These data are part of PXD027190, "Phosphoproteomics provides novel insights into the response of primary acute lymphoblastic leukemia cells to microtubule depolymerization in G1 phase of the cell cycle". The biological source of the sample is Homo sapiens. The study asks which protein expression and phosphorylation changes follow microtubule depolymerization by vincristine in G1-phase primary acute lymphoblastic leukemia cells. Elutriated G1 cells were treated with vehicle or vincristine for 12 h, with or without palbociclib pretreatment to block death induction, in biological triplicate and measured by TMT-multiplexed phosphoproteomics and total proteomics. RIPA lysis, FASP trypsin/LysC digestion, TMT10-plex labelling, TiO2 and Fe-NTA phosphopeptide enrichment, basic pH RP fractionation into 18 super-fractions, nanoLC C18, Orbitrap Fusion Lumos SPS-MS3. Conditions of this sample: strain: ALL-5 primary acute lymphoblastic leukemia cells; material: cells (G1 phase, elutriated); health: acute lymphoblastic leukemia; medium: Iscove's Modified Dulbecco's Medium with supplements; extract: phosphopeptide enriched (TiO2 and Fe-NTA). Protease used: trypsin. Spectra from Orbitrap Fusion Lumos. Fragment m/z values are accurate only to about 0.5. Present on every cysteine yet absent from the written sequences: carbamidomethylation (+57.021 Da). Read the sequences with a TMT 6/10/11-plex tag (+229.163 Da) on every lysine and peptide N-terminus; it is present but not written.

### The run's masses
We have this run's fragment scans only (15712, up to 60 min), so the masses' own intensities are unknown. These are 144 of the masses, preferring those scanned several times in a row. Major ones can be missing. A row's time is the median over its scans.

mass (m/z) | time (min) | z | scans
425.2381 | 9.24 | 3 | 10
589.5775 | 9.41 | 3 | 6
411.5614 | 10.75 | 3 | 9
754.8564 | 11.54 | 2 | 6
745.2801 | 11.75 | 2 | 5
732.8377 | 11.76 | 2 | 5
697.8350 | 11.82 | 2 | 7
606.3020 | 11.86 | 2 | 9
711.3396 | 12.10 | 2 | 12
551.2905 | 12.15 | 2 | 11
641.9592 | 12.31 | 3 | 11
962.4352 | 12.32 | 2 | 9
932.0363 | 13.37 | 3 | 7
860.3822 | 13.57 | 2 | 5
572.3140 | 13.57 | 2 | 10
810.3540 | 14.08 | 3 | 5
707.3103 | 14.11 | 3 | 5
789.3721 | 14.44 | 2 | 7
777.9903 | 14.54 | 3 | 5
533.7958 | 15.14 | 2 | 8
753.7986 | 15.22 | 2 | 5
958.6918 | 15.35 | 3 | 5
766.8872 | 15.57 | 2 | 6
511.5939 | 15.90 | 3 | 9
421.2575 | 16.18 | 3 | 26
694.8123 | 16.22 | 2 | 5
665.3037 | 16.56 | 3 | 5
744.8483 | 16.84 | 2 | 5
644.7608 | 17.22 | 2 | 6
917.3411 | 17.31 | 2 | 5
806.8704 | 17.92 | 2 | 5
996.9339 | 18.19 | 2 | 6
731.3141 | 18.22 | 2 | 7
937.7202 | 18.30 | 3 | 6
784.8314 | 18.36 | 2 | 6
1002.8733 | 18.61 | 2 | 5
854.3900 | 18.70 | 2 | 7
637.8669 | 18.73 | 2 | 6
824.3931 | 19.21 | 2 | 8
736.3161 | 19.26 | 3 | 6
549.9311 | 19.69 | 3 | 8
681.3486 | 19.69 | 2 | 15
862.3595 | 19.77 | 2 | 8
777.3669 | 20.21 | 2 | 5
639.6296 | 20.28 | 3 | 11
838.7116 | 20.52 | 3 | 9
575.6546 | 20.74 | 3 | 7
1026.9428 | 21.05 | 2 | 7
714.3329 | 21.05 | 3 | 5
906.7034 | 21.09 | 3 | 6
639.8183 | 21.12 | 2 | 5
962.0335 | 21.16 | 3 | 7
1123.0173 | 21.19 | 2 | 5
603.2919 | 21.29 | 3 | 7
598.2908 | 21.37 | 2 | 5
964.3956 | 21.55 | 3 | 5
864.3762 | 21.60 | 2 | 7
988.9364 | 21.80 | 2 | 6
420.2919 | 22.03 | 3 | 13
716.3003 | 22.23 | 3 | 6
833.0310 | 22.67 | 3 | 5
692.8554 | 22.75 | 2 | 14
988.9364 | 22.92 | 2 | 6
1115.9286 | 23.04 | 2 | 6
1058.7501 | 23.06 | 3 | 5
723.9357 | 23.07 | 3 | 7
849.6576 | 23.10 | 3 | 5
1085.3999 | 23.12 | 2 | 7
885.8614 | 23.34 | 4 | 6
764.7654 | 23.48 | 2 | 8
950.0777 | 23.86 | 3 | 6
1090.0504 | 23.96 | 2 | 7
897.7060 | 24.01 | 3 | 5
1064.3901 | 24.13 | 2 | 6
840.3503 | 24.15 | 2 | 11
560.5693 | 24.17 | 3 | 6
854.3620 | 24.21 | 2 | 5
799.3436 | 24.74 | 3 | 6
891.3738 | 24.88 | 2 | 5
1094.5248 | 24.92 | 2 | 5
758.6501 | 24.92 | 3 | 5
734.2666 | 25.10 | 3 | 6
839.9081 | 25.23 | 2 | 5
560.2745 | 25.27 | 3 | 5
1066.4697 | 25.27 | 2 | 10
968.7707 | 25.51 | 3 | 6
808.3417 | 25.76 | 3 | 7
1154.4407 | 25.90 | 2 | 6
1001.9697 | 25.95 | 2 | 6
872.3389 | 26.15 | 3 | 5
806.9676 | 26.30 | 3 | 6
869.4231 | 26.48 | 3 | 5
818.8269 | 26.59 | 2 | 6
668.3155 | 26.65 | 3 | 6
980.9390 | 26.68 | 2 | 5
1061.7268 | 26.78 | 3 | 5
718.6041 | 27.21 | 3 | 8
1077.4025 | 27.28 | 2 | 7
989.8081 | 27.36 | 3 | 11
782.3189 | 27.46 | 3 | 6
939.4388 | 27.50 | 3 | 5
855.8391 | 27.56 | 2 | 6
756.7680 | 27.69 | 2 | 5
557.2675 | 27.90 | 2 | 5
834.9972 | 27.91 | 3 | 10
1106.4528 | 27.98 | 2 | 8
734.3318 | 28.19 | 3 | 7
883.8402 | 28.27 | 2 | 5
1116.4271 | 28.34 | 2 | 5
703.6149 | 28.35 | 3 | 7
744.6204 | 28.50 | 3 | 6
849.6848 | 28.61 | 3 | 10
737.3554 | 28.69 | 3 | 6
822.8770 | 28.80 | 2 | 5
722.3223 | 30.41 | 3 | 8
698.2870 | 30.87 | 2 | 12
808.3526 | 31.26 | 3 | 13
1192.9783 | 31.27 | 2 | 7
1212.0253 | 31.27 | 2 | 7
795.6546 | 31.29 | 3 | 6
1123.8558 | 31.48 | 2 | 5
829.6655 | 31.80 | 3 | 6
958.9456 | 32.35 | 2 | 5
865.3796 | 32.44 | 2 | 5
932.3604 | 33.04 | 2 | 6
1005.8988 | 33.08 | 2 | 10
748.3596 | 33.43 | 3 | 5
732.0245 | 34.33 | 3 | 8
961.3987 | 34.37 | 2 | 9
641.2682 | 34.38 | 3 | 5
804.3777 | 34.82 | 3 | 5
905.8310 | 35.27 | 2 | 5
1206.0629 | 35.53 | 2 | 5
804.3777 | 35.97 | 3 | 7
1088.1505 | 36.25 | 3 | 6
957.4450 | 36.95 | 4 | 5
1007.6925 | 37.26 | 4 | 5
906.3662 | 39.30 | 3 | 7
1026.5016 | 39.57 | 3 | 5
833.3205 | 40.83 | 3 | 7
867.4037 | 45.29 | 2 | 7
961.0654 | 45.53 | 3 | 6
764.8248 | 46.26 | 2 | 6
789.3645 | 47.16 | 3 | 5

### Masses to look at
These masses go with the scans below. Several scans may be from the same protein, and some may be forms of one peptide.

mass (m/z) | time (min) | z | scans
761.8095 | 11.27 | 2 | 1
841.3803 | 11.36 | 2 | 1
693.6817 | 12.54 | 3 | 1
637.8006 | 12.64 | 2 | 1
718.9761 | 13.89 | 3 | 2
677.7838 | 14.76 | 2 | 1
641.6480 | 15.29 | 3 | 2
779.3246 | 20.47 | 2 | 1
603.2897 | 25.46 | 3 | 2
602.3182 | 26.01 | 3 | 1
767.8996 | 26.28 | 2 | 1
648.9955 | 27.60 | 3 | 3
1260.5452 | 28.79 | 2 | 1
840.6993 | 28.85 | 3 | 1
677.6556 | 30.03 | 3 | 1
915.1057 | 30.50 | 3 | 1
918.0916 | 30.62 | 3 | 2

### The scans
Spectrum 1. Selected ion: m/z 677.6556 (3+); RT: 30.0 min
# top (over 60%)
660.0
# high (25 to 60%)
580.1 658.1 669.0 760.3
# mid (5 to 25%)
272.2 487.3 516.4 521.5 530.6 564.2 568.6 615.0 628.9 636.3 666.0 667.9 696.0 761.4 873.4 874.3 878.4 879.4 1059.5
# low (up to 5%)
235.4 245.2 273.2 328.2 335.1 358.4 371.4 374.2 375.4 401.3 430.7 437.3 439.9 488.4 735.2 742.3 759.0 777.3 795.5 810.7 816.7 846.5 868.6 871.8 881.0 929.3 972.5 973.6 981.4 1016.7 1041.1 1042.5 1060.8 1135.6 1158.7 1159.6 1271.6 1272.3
Ion assignments: 272.2: y2, 401.3: y3, 437.3: y7^2, 516.4: y4, 521.5: b7-H2O^2, 530.6: b7^2 or b8-H3PO4^2, 568.6: y9^2, 580.1: b8^2, 636.3: b9^2, 669.0: y11^2, 742.3: y6-H2O, 760.3: y6, 761.4: y6 isotope, 777.3: b5-H2O, 873.4: y7, 874.3: y7 isotope, 878.4: b6-H2O, 879.4: b6-H2O isotope, 972.5: y8, 973.6: y8 isotope, 1059.5: b7, 1135.6: y9, 1158.7: b8, 1271.6: b9
First choice: VTS[Phospho]PTTYVLDEDEPR
Est. probability: 85%
Could also be: VT[Phospho]SPTTYVLDEDEPR, probability 10%

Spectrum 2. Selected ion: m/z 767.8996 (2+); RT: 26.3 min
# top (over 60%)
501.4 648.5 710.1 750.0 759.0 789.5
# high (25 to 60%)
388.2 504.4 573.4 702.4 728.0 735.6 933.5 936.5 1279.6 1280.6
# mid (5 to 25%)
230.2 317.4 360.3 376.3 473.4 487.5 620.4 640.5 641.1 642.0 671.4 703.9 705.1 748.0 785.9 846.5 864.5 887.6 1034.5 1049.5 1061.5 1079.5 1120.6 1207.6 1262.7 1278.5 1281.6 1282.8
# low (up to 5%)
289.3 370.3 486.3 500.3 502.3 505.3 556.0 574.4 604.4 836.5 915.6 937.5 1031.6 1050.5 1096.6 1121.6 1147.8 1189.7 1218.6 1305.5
Ion assignments: 289.3: a1, 317.4: b1, 360.3: a2, 370.3: b2-H2O, 376.3: y1, 388.2: b2, 473.4: a3, 486.3: y2-H2O, 501.4: b3, 502.3: b3 isotope, 504.4: y2, 505.3: y2 isotope, 573.4: y3-H3PO4, 620.4: a4, 648.5: b4, 671.4: y3, 702.4: y4-H3PO4, 735.6: b5, 759.0: precursor-H2O^2, 789.5: y5-H3PO4, 836.5: a6, 846.5: b6-H2O, 864.5: b6, 887.6: y5, 933.5: b7-H3PO4, 936.5: y6-H3PO4, 937.5: y6-H3PO4 isotope, 1031.6: b7, 1034.5: y6, 1049.5: y7-H3PO4, 1050.5: y7-H3PO4 isotope, 1061.5: b8-H3PO4, 1120.6: y8-H3PO4, 1121.6: y8-H3PO4 isotope, 1218.6: y8
First choice: SALFSES[Phospho]QK
Est. probability: 99%

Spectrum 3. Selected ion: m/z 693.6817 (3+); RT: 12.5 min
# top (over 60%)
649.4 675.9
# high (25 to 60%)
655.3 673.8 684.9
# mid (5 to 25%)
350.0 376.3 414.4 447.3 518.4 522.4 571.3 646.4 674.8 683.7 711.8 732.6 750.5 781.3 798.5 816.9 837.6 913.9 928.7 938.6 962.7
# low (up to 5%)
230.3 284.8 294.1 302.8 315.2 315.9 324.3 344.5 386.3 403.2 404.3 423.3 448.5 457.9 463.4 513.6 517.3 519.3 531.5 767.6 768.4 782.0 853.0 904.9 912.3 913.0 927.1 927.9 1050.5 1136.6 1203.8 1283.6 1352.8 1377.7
Ion assignments: 315.2: b3^2, 350.0: b4-H3PO4^2, 376.3: y1, 386.3: b1, 414.4: b5-H3PO4^2, 447.3: y2, 448.5: y2 isotope, 457.9: b6-H3PO4^2, 463.4: b5^2, 518.4: y3, 519.3: y3 isotope, 522.4: b7-H3PO4^2, 571.3: b7^2, 649.4: y4, 750.5: y5, 798.5: y13-H3PO4^2, 816.9: b12^2, 837.6: y6, 938.6: y7, 1136.6: y9-H2O, 1283.6: y10, 1352.8: y11-H3PO4
First choice: RSRS[Phospho]ESETSTMAAK
Est. probability: 70%
Could also be: RS[Phospho]RSESETSTMAAK, probability 15%; RSRSES[Phospho]ETSTMAAK, probability 15%

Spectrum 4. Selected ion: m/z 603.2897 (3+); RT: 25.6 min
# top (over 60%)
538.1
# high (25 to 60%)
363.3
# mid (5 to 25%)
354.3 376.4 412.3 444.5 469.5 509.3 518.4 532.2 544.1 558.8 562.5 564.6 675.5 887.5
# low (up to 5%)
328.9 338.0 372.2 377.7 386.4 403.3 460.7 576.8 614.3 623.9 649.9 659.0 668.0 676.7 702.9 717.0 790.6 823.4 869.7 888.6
Ion assignments: 328.9: b5-H3PO4^2, 376.4: y1, 377.7: b5^2, 412.3: b6-H3PO4^2, 444.5: y5^2, 460.7: b7-H3PO4^2, 518.4: b8-H3PO4^2, 562.5: y2, 623.9: b9^2, 675.5: y3, 676.7: y3 isotope, 717.0: b10^2, 823.4: b6-H3PO4, 887.5: y5, 888.6: y5 isotope
First choice: S[Phospho]SRGGS[Phospho]PDLWK
Est. probability: 55%
Could also be: SS[Phospho]RGGS[Phospho]PDLWK, probability 45%

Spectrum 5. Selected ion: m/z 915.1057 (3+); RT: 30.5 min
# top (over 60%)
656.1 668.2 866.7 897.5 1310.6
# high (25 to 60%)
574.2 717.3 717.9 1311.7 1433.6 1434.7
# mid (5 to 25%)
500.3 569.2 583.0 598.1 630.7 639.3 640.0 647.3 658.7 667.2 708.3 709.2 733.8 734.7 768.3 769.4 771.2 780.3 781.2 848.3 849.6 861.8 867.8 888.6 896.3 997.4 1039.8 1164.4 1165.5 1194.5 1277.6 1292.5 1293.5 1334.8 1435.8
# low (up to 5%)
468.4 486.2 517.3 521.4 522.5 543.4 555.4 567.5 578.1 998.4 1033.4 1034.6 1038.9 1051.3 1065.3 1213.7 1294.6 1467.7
Ion assignments: 500.3: y4, 569.2: y5-H3PO4, 639.3: b10^2, 656.1: y11^2, 658.7: b11-H2O^2, 667.2: y5, 668.2: b11^2, 708.3: b12-H2O^2, 717.3: b12^2, 733.8: y13^2, 768.3: y6, 769.4: y6 isotope, 780.3: b5, 781.2: b5 isotope, 896.3: y7, 997.4: y8, 998.4: y8 isotope, 1033.4: b8-H2O, 1034.6: y20-H3PO4^2, 1038.9: b18^2, 1051.3: b8, 1164.4: b9, 1165.5: b9 isotope, 1277.6: b10, 1292.5: y11-H2O, 1293.5: y11-NH3, 1294.6: y11-NH3 isotope, 1310.6: y11, 1311.7: y11 isotope, 1433.6: b12, 1434.7: b12 isotope
First choice: SFNSDSPSIIGVPSETQTS[Phospho]PVER
Est. probability: 99%

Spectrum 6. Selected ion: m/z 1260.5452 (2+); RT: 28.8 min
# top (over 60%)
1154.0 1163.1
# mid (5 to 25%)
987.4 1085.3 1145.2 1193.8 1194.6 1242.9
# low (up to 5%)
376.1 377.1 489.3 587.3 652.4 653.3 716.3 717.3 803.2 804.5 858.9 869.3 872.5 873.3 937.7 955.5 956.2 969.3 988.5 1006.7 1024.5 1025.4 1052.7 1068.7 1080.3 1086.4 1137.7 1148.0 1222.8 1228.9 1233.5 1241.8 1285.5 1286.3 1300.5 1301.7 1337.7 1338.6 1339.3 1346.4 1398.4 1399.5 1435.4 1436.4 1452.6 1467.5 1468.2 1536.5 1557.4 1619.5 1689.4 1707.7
Ion assignments: 376.1: y1, 489.3: y2, 587.3: b3, 652.4: y3, 653.3: y3 isotope, 716.3: b4, 872.5: b6-H3PO4, 873.3: b6-H3PO4 isotope, 955.5: y6, 987.4: b7-H3PO4, 988.5: b7-H3PO4 isotope, 1024.5: y7-H3PO4, 1085.3: b7, 1086.4: b7 isotope, 1137.7: y8-H3PO4, 1285.5: b9, 1300.5: b10-H3PO4, 1337.7: y10-H3PO4, 1398.4: b10, 1399.5: b10 isotope, 1452.6: y11-H3PO4, 1467.5: b11-H3PO4
First choice: DNQESS[Phospho]DAELS[Phospho]SSEYIK
Est. probability: 70%
Could also be: DNQES[Phospho]SDAELS[Phospho]SSEYIK, probability 10%; DNQESS[Phospho]DAELSSS[Phospho]EYIK, probability 5%

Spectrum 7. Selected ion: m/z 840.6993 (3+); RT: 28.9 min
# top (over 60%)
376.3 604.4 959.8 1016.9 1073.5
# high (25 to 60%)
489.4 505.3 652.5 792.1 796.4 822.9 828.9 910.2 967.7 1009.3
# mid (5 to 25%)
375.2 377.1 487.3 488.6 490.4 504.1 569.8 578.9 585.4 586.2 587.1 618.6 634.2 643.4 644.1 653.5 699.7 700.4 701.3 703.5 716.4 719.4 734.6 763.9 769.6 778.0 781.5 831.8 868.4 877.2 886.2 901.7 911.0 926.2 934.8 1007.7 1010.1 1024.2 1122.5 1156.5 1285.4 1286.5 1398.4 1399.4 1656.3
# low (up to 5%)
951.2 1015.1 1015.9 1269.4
Ion assignments: 376.3: y1, 377.1: y1 isotope, 489.4: y2, 490.4: y2 isotope, 569.8: b8-H2O^2 or y8-H3PO4^2, 578.9: b8^2, 618.6: y8^2, 643.4: b9^2, 652.5: y3, 653.5: y3 isotope, 699.7: b10^2, 716.4: b4, 734.6: b11-H3PO4^2, 778.0: b12-H3PO4^2, 781.5: y4, 868.4: y5, 886.2: b14-H3PO4^2, 934.8: b14^2, 967.7: y14^2, 1024.2: b16-H3PO4^2, 1122.5: y7, 1156.5: b8, 1285.4: b9, 1286.5: b9 isotope, 1398.4: b10, 1399.4: b10 isotope
First choice: DNQESS[Phospho]DAELS[Phospho]SSEYIK
Est. probability: 30%
Could also be: DNQES[Phospho]SDAELS[Phospho]SSEYIK, probability 25%; DNQESS[Phospho]DAELSS[Phospho]SEYIK, probability 20%; DNQES[Phospho]SDAELSS[Phospho]SEYIK, probability 20%

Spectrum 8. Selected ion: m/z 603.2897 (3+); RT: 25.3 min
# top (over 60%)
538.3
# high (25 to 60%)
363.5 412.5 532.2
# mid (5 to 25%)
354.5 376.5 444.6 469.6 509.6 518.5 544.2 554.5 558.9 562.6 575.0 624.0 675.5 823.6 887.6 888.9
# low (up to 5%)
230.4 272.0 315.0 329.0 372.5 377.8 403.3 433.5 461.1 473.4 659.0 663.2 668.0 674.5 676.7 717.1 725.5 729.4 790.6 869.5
Ion assignments: 329.0: b5-H3PO4^2, 376.5: y1, 377.8: b5^2, 412.5: b6-H3PO4^2, 444.6: y5^2, 518.5: b8-H3PO4^2, 562.6: y2, 575.0: b9-H3PO4^2, 624.0: b9^2, 668.0: b10-H3PO4^2, 675.5: y3, 676.7: y3 isotope, 717.1: b10^2, 823.6: b6-H3PO4, 887.6: y5
First choice: S[Phospho]SRGGS[Phospho]PDLWK
Est. probability: 60%
Could also be: SS[Phospho]RGGS[Phospho]PDLWK, probability 35%

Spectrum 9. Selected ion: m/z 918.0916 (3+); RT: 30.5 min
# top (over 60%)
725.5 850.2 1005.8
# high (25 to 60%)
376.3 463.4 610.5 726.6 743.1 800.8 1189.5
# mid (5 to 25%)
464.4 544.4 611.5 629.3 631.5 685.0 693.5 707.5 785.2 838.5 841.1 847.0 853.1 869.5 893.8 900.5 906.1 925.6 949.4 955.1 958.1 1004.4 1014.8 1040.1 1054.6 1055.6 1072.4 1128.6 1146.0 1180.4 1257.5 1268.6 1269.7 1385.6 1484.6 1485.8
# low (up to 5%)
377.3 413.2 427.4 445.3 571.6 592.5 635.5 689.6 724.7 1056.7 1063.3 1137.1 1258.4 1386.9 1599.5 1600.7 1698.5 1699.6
Ion assignments: 376.3: y1, 377.3: y1 isotope, 445.3: y2-H2O, 463.4: y2, 464.4: y2 isotope, 544.4: b3, 592.5: y3-H2O, 610.5: y3, 611.5: y3 isotope, 629.3: b9^2, 631.5: b4, 693.5: b10^2, 707.5: y4-H2O, 725.5: y4, 726.6: y4 isotope, 743.1: b11^2, 800.8: b12^2 or b13-H3PO4^2, 838.5: y5, 841.1: b13-H2O^2, 850.2: b13^2, 925.6: y6, 958.1: b15^2, 1005.8: b16-H2O^2, 1014.8: b16^2, 1054.6: y7, 1055.6: y7 isotope, 1072.4: b17^2, 1128.6: b8, 1189.5: b19^2, 1257.5: b9, 1258.4: b9 isotope, 1268.6: y9, 1269.7: y9 isotope, 1385.6: b10, 1484.6: b11
First choice: GQESSS[Phospho]DQEQVDVESIDFSK
Est. probability: 45%
Could also be: GQESS[Phospho]SDQEQVDVESIDFSK, probability 45%; GQES[Phospho]SSDQEQVDVESIDFSK, probability 10%

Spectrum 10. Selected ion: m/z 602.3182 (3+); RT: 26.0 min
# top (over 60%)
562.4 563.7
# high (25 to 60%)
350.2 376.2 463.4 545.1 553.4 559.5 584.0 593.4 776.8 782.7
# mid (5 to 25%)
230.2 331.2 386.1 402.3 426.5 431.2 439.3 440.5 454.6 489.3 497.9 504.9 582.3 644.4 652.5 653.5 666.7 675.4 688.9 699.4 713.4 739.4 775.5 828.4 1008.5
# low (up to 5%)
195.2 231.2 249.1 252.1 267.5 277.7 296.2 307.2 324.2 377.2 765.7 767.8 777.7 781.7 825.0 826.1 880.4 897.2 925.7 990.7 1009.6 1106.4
Ion assignments: 331.2: b1, 350.2: y3^2, 376.2: y1, 377.2: y1 isotope, 402.3: b2, 440.5: b7-H3PO4^2, 463.4: y5^2, 489.3: b7^2, 497.9: y6-H3PO4^2, 504.9: b8-H3PO4^2, 545.1: b8-H2O^2, 562.4: y2, 582.3: b4-H2O, 666.7: b10-H3PO4^2, 688.9: y10-H3PO4^2, 699.4: y3, 713.4: b5, 828.4: y4, 880.4: b6, 1008.5: b8-H3PO4, 1009.6: b8-H3PO4 isotope, 1106.4: b8
First choice: TAPTLS[Phospho]PEHWK
Est. probability: 98%

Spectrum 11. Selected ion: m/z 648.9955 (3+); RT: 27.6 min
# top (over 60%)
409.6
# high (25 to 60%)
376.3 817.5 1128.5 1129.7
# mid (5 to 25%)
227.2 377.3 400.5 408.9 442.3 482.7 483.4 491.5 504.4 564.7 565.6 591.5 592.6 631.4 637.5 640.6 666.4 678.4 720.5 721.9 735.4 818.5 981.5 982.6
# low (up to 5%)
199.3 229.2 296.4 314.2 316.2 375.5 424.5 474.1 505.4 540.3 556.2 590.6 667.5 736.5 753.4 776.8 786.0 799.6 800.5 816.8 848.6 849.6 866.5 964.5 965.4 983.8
Ion assignments: 296.4: y3^2, 376.3: y1, 377.3: y1 isotope, 409.6: y5^2, 442.3: b7-H3PO4^2, 491.5: b7^2, 504.4: y2, 505.4: y2 isotope, 540.3: y7^2, 591.5: y3, 592.6: y3 isotope, 631.4: y9-H2O^2, 640.6: y9^2, 666.4: b4, 667.5: b4 isotope, 720.5: y4, 735.4: b5-H2O, 736.5: b5-H2O isotope, 753.4: b5, 817.5: y5, 818.5: y5 isotope, 866.5: b6, 981.5: b7, 982.6: b7 isotope, 1128.5: b8
First choice: TS[Phospho]PASLDFPESQK
Est. probability: 95%

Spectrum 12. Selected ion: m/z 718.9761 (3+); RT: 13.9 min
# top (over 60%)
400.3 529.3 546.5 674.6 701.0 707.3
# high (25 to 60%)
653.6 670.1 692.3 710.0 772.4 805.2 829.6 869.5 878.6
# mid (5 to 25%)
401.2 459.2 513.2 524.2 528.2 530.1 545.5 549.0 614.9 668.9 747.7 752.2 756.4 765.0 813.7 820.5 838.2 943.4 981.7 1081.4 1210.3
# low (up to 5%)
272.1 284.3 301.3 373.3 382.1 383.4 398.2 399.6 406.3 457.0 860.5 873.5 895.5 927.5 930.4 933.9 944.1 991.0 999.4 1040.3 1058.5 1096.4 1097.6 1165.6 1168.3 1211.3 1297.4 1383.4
Ion assignments: 301.3: b1, 400.3: y3, 401.2: y3 isotope, 459.2: b3, 528.2: b4-H2O, 529.3: y4, 530.1: y4 isotope, 546.5: b4, 614.9: y12-H3PO4^2, 692.3: b12^2, 756.4: y15-H3PO4^2, 765.0: b15-H3PO4^2, 772.4: y7, 805.2: y15^2, 813.7: b15^2, 829.6: b16-H3PO4^2 or b7, 869.5: b16-H2O^2, 873.5: y8, 878.6: b16^2, 930.4: y9, 943.4: b8, 991.0: b18^2, 999.4: y10-H3PO4, 1058.5: b9, 1097.6: y10
First choice: ASASPGENDS[Phospho]GTGGEEPQR
Est. probability: 98%

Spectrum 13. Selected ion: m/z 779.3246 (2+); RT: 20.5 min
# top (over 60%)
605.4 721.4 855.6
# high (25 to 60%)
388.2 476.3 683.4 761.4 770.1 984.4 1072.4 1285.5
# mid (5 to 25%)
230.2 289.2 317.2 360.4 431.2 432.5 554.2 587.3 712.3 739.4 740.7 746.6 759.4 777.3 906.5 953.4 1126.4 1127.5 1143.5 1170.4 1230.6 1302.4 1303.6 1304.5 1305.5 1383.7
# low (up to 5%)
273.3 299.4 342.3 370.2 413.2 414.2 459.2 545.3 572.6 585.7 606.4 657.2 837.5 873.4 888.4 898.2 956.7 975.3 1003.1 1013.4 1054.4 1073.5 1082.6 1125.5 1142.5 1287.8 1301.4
Ion assignments: 289.2: a1, 317.2: b1, 370.2: b2-H2O, 388.2: b2, 459.2: y3-NH3, 476.3: y3, 554.2: b4-H3PO4, 585.7: y9^2, 587.3: y4-H2O, 605.4: y4, 606.4: y4 isotope, 683.4: b5-H3PO4, 770.1: precursor-H2O^2, 777.3: y6, 888.4: y7-H2O, 906.5: y7, 953.4: b7, 975.3: y8-H3PO4, 984.4: b8-H3PO4, 1054.4: a8, 1072.4: y9-H3PO4, 1073.5: y9-H3PO4 isotope, 1082.6: b8, 1143.5: y10-H3PO4, 1170.4: y9, 1285.5: b10-H3PO4, 1383.7: b10
First choice: SAPS[Phospho]EGDEWDR
Est. probability: 99%

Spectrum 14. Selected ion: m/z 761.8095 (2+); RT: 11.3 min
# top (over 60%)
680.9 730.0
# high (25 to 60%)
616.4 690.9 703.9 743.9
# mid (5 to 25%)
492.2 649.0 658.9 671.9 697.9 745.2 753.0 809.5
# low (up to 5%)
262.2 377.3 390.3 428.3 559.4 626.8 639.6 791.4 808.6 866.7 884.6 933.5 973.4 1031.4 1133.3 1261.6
Ion assignments: 262.2: y2, 377.3: b1, 390.3: y3, 492.2: b2, 616.4: y5, 639.6: b3, 753.0: precursor-H2O^2, 809.5: b5-H3PO4, 933.5: y8-H3PO4, 1031.4: y8, 1261.6: b8
First choice: M[Oxidation]DM[Oxidation]TS[Phospho]PEQSR
Est. probability: 95%

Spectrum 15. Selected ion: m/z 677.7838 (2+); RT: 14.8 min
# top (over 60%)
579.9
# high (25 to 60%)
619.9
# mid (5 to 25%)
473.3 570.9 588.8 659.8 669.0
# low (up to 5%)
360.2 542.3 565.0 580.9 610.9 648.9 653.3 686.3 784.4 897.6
Ion assignments: 360.2: y3, 473.3: y4 or b3-H3PO4, 542.3: y5-H3PO4, 669.0: precursor-H2O^2, 686.3: y7-H3PO4, 897.6: b7-H3PO4
First choice: S[Phospho]SSSGS[Phospho]LNAR
Est. probability: 20%
Could also be: SSS[Phospho]SGS[Phospho]LNAR, probability 15%; SS[Phospho]SSGS[Phospho]LNAR, probability 15%; S[Phospho]SSS[Phospho]GSLNAR, probability 10%

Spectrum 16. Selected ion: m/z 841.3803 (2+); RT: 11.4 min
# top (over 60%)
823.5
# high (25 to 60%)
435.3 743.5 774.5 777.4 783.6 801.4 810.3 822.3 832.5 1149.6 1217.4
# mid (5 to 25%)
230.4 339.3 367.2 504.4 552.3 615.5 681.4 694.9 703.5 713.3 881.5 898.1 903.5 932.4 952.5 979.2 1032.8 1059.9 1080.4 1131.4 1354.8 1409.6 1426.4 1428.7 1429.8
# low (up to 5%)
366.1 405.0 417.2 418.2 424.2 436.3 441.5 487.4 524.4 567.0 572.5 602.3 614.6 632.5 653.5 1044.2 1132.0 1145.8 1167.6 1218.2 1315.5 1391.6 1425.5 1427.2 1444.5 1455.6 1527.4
Ion assignments: 339.3: a1, 367.2: b1, 417.2: y3-H2O, 418.2: y3-NH3, 424.2: b2, 435.3: y3, 436.3: y3 isotope, 504.4: y4-H3PO4, 524.4: a3, 552.3: b3, 602.3: y4, 632.5: y5-H3PO4, 653.5: a4, 681.4: b4, 703.5: y6-H3PO4, 713.3: y5-NH3, 774.5: y7-H3PO4, 801.4: y6, 810.3: b5, 832.5: precursor-H2O^2, 881.5: b6, 903.5: y8-H3PO4, 952.5: b7, 1080.4: b8, 1149.6: b9-H3PO4, 1217.4: y11-H3PO4, 1315.5: y11, 1409.6: b11-H3PO4
First choice: HGQEEAAQS[Phospho]PYR
Est. probability: 99%

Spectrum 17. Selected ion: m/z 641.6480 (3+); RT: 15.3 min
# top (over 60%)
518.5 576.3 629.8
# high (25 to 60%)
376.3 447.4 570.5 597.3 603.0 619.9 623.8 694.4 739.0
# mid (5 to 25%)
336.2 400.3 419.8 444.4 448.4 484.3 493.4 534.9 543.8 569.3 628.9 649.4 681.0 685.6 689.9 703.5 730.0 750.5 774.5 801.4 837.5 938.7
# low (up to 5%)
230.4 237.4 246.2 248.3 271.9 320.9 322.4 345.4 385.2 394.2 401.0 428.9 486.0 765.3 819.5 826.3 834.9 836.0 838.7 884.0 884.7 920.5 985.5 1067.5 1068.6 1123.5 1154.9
Ion assignments: 271.9: b3-H3PO4^2, 320.9: b3^2, 336.2: b4-H3PO4^2, 376.3: y1, 385.2: b4^2, 428.9: b5^2, 444.4: b6-H3PO4^2, 447.4: y2, 448.4: y2 isotope, 484.3: b6-H2O^2, 493.4: b6^2, 518.5: y3, 543.8: b7^2, 628.9: b9-H2O^2, 649.4: y4, 689.9: b11-H3PO4^2, 694.4: b10-H2O^2, 703.5: b10^2, 730.0: b11-H2O^2, 739.0: b11^2, 750.5: y5, 774.5: b12^2, 837.5: y6, 838.7: y6 isotope, 938.7: y7, 985.5: b6, 1067.5: y8, 1068.6: y8 isotope
First choice: SRS[Phospho]ESETSTMAAK
Est. probability: 50%
Could also be: S[Phospho]RSESETSTMAAK, probability 50%

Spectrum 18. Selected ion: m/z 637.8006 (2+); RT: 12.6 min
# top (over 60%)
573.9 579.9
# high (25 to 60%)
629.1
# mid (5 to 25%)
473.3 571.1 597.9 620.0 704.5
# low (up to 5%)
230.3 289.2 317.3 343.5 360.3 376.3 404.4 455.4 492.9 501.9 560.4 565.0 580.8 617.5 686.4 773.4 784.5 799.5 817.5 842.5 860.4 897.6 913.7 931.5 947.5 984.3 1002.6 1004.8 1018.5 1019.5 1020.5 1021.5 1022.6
Ion assignments: 289.2: a1, 317.3: b1, 360.3: y3, 376.3: a2, 404.4: b2, 473.3: y4 or b3-H3PO4, 571.1: b3, 629.1: precursor-H2O^2, 686.4: y7-H2O, 704.5: y7 or b6-H3PO4, 773.4: y8-H3PO4, 817.5: b7-H3PO4, 860.4: y9-H3PO4, 931.5: b8-H3PO4, 1002.6: b9-H3PO4
First choice: SSS[Phospho]SGSLNAR
Est. probability: 80%
Could also be: SSSS[Phospho]GSLNAR, probability 10%

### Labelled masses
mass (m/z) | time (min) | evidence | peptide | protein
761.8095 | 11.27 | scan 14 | M[Oxidation]DM[Oxidation]TS[Phospho]PEQSR | CHAMP1
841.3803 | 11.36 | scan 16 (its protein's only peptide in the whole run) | HGQEEAAQS[Phospho]PYR | FBXO6 (rests on one peptide)
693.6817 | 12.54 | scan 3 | RSRS[Phospho]ESETSTMAAK (site uncertain) | ARK2N
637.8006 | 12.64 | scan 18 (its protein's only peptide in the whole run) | SSS[Phospho]SGSLNAR (site uncertain) | CCDC186 (rests on one peptide)
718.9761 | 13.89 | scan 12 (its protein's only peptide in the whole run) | ASASPGENDS[Phospho]GTGGEEPQR | ZFHX3 (rests on one peptide)
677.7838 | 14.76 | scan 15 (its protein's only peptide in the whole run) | S[Phospho]SSSGS[Phospho]LNAR (only a guess) | CCDC186, if the peptide is right (rests on one peptide)
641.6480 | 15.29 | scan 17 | SRS[Phospho]ESETSTMAAK (site uncertain) | ARK2N
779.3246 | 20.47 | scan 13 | SAPS[Phospho]EGDEWDR | CCM2
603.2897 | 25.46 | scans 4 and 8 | S[Phospho]SRGGS[Phospho]PDLWK (site uncertain) | CHAMP1
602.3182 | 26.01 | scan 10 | TAPTLS[Phospho]PEHWK | CHAMP1
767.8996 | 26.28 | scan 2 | SALFSES[Phospho]QK | CHAMP1
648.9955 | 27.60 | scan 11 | TS[Phospho]PASLDFPESQK | CHAMP1
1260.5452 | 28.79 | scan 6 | DNQESS[Phospho]DAELS[Phospho]SSEYIK (site uncertain) | CHAMP1
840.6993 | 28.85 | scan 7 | DNQESS[Phospho]DAELS[Phospho]SSEYIK (site uncertain) | CHAMP1
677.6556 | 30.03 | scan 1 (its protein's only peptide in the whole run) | VTS[Phospho]PTTYVLDEDEPR (site uncertain) | AGTPBP1 (rests on one peptide)
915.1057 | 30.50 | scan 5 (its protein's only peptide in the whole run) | SFNSDSPSIIGVPSETQTS[Phospho]PVER | KIAA1958 (rests on one peptide)
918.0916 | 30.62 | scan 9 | GQESSS[Phospho]DQEQVDVESIDFSK (site uncertain) | CHAMP1

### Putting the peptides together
- Scans 2, 4, 6, 7, 8, 9, 10, 11 and 14: 7 peptides of Chromosome alignment-maintaining phosphoprotein 1 (CHAMP1, Q96JM3). These scans cover residues 400-410, 458-481, 566-574, 622-638, 648-667 and 671-680 of its 812 residues.
- Scans 3 and 17: 2 peptides of Protein ARK2N (ARK2N, Q96B23). These scans cover residues 142-155 of its 404 residues.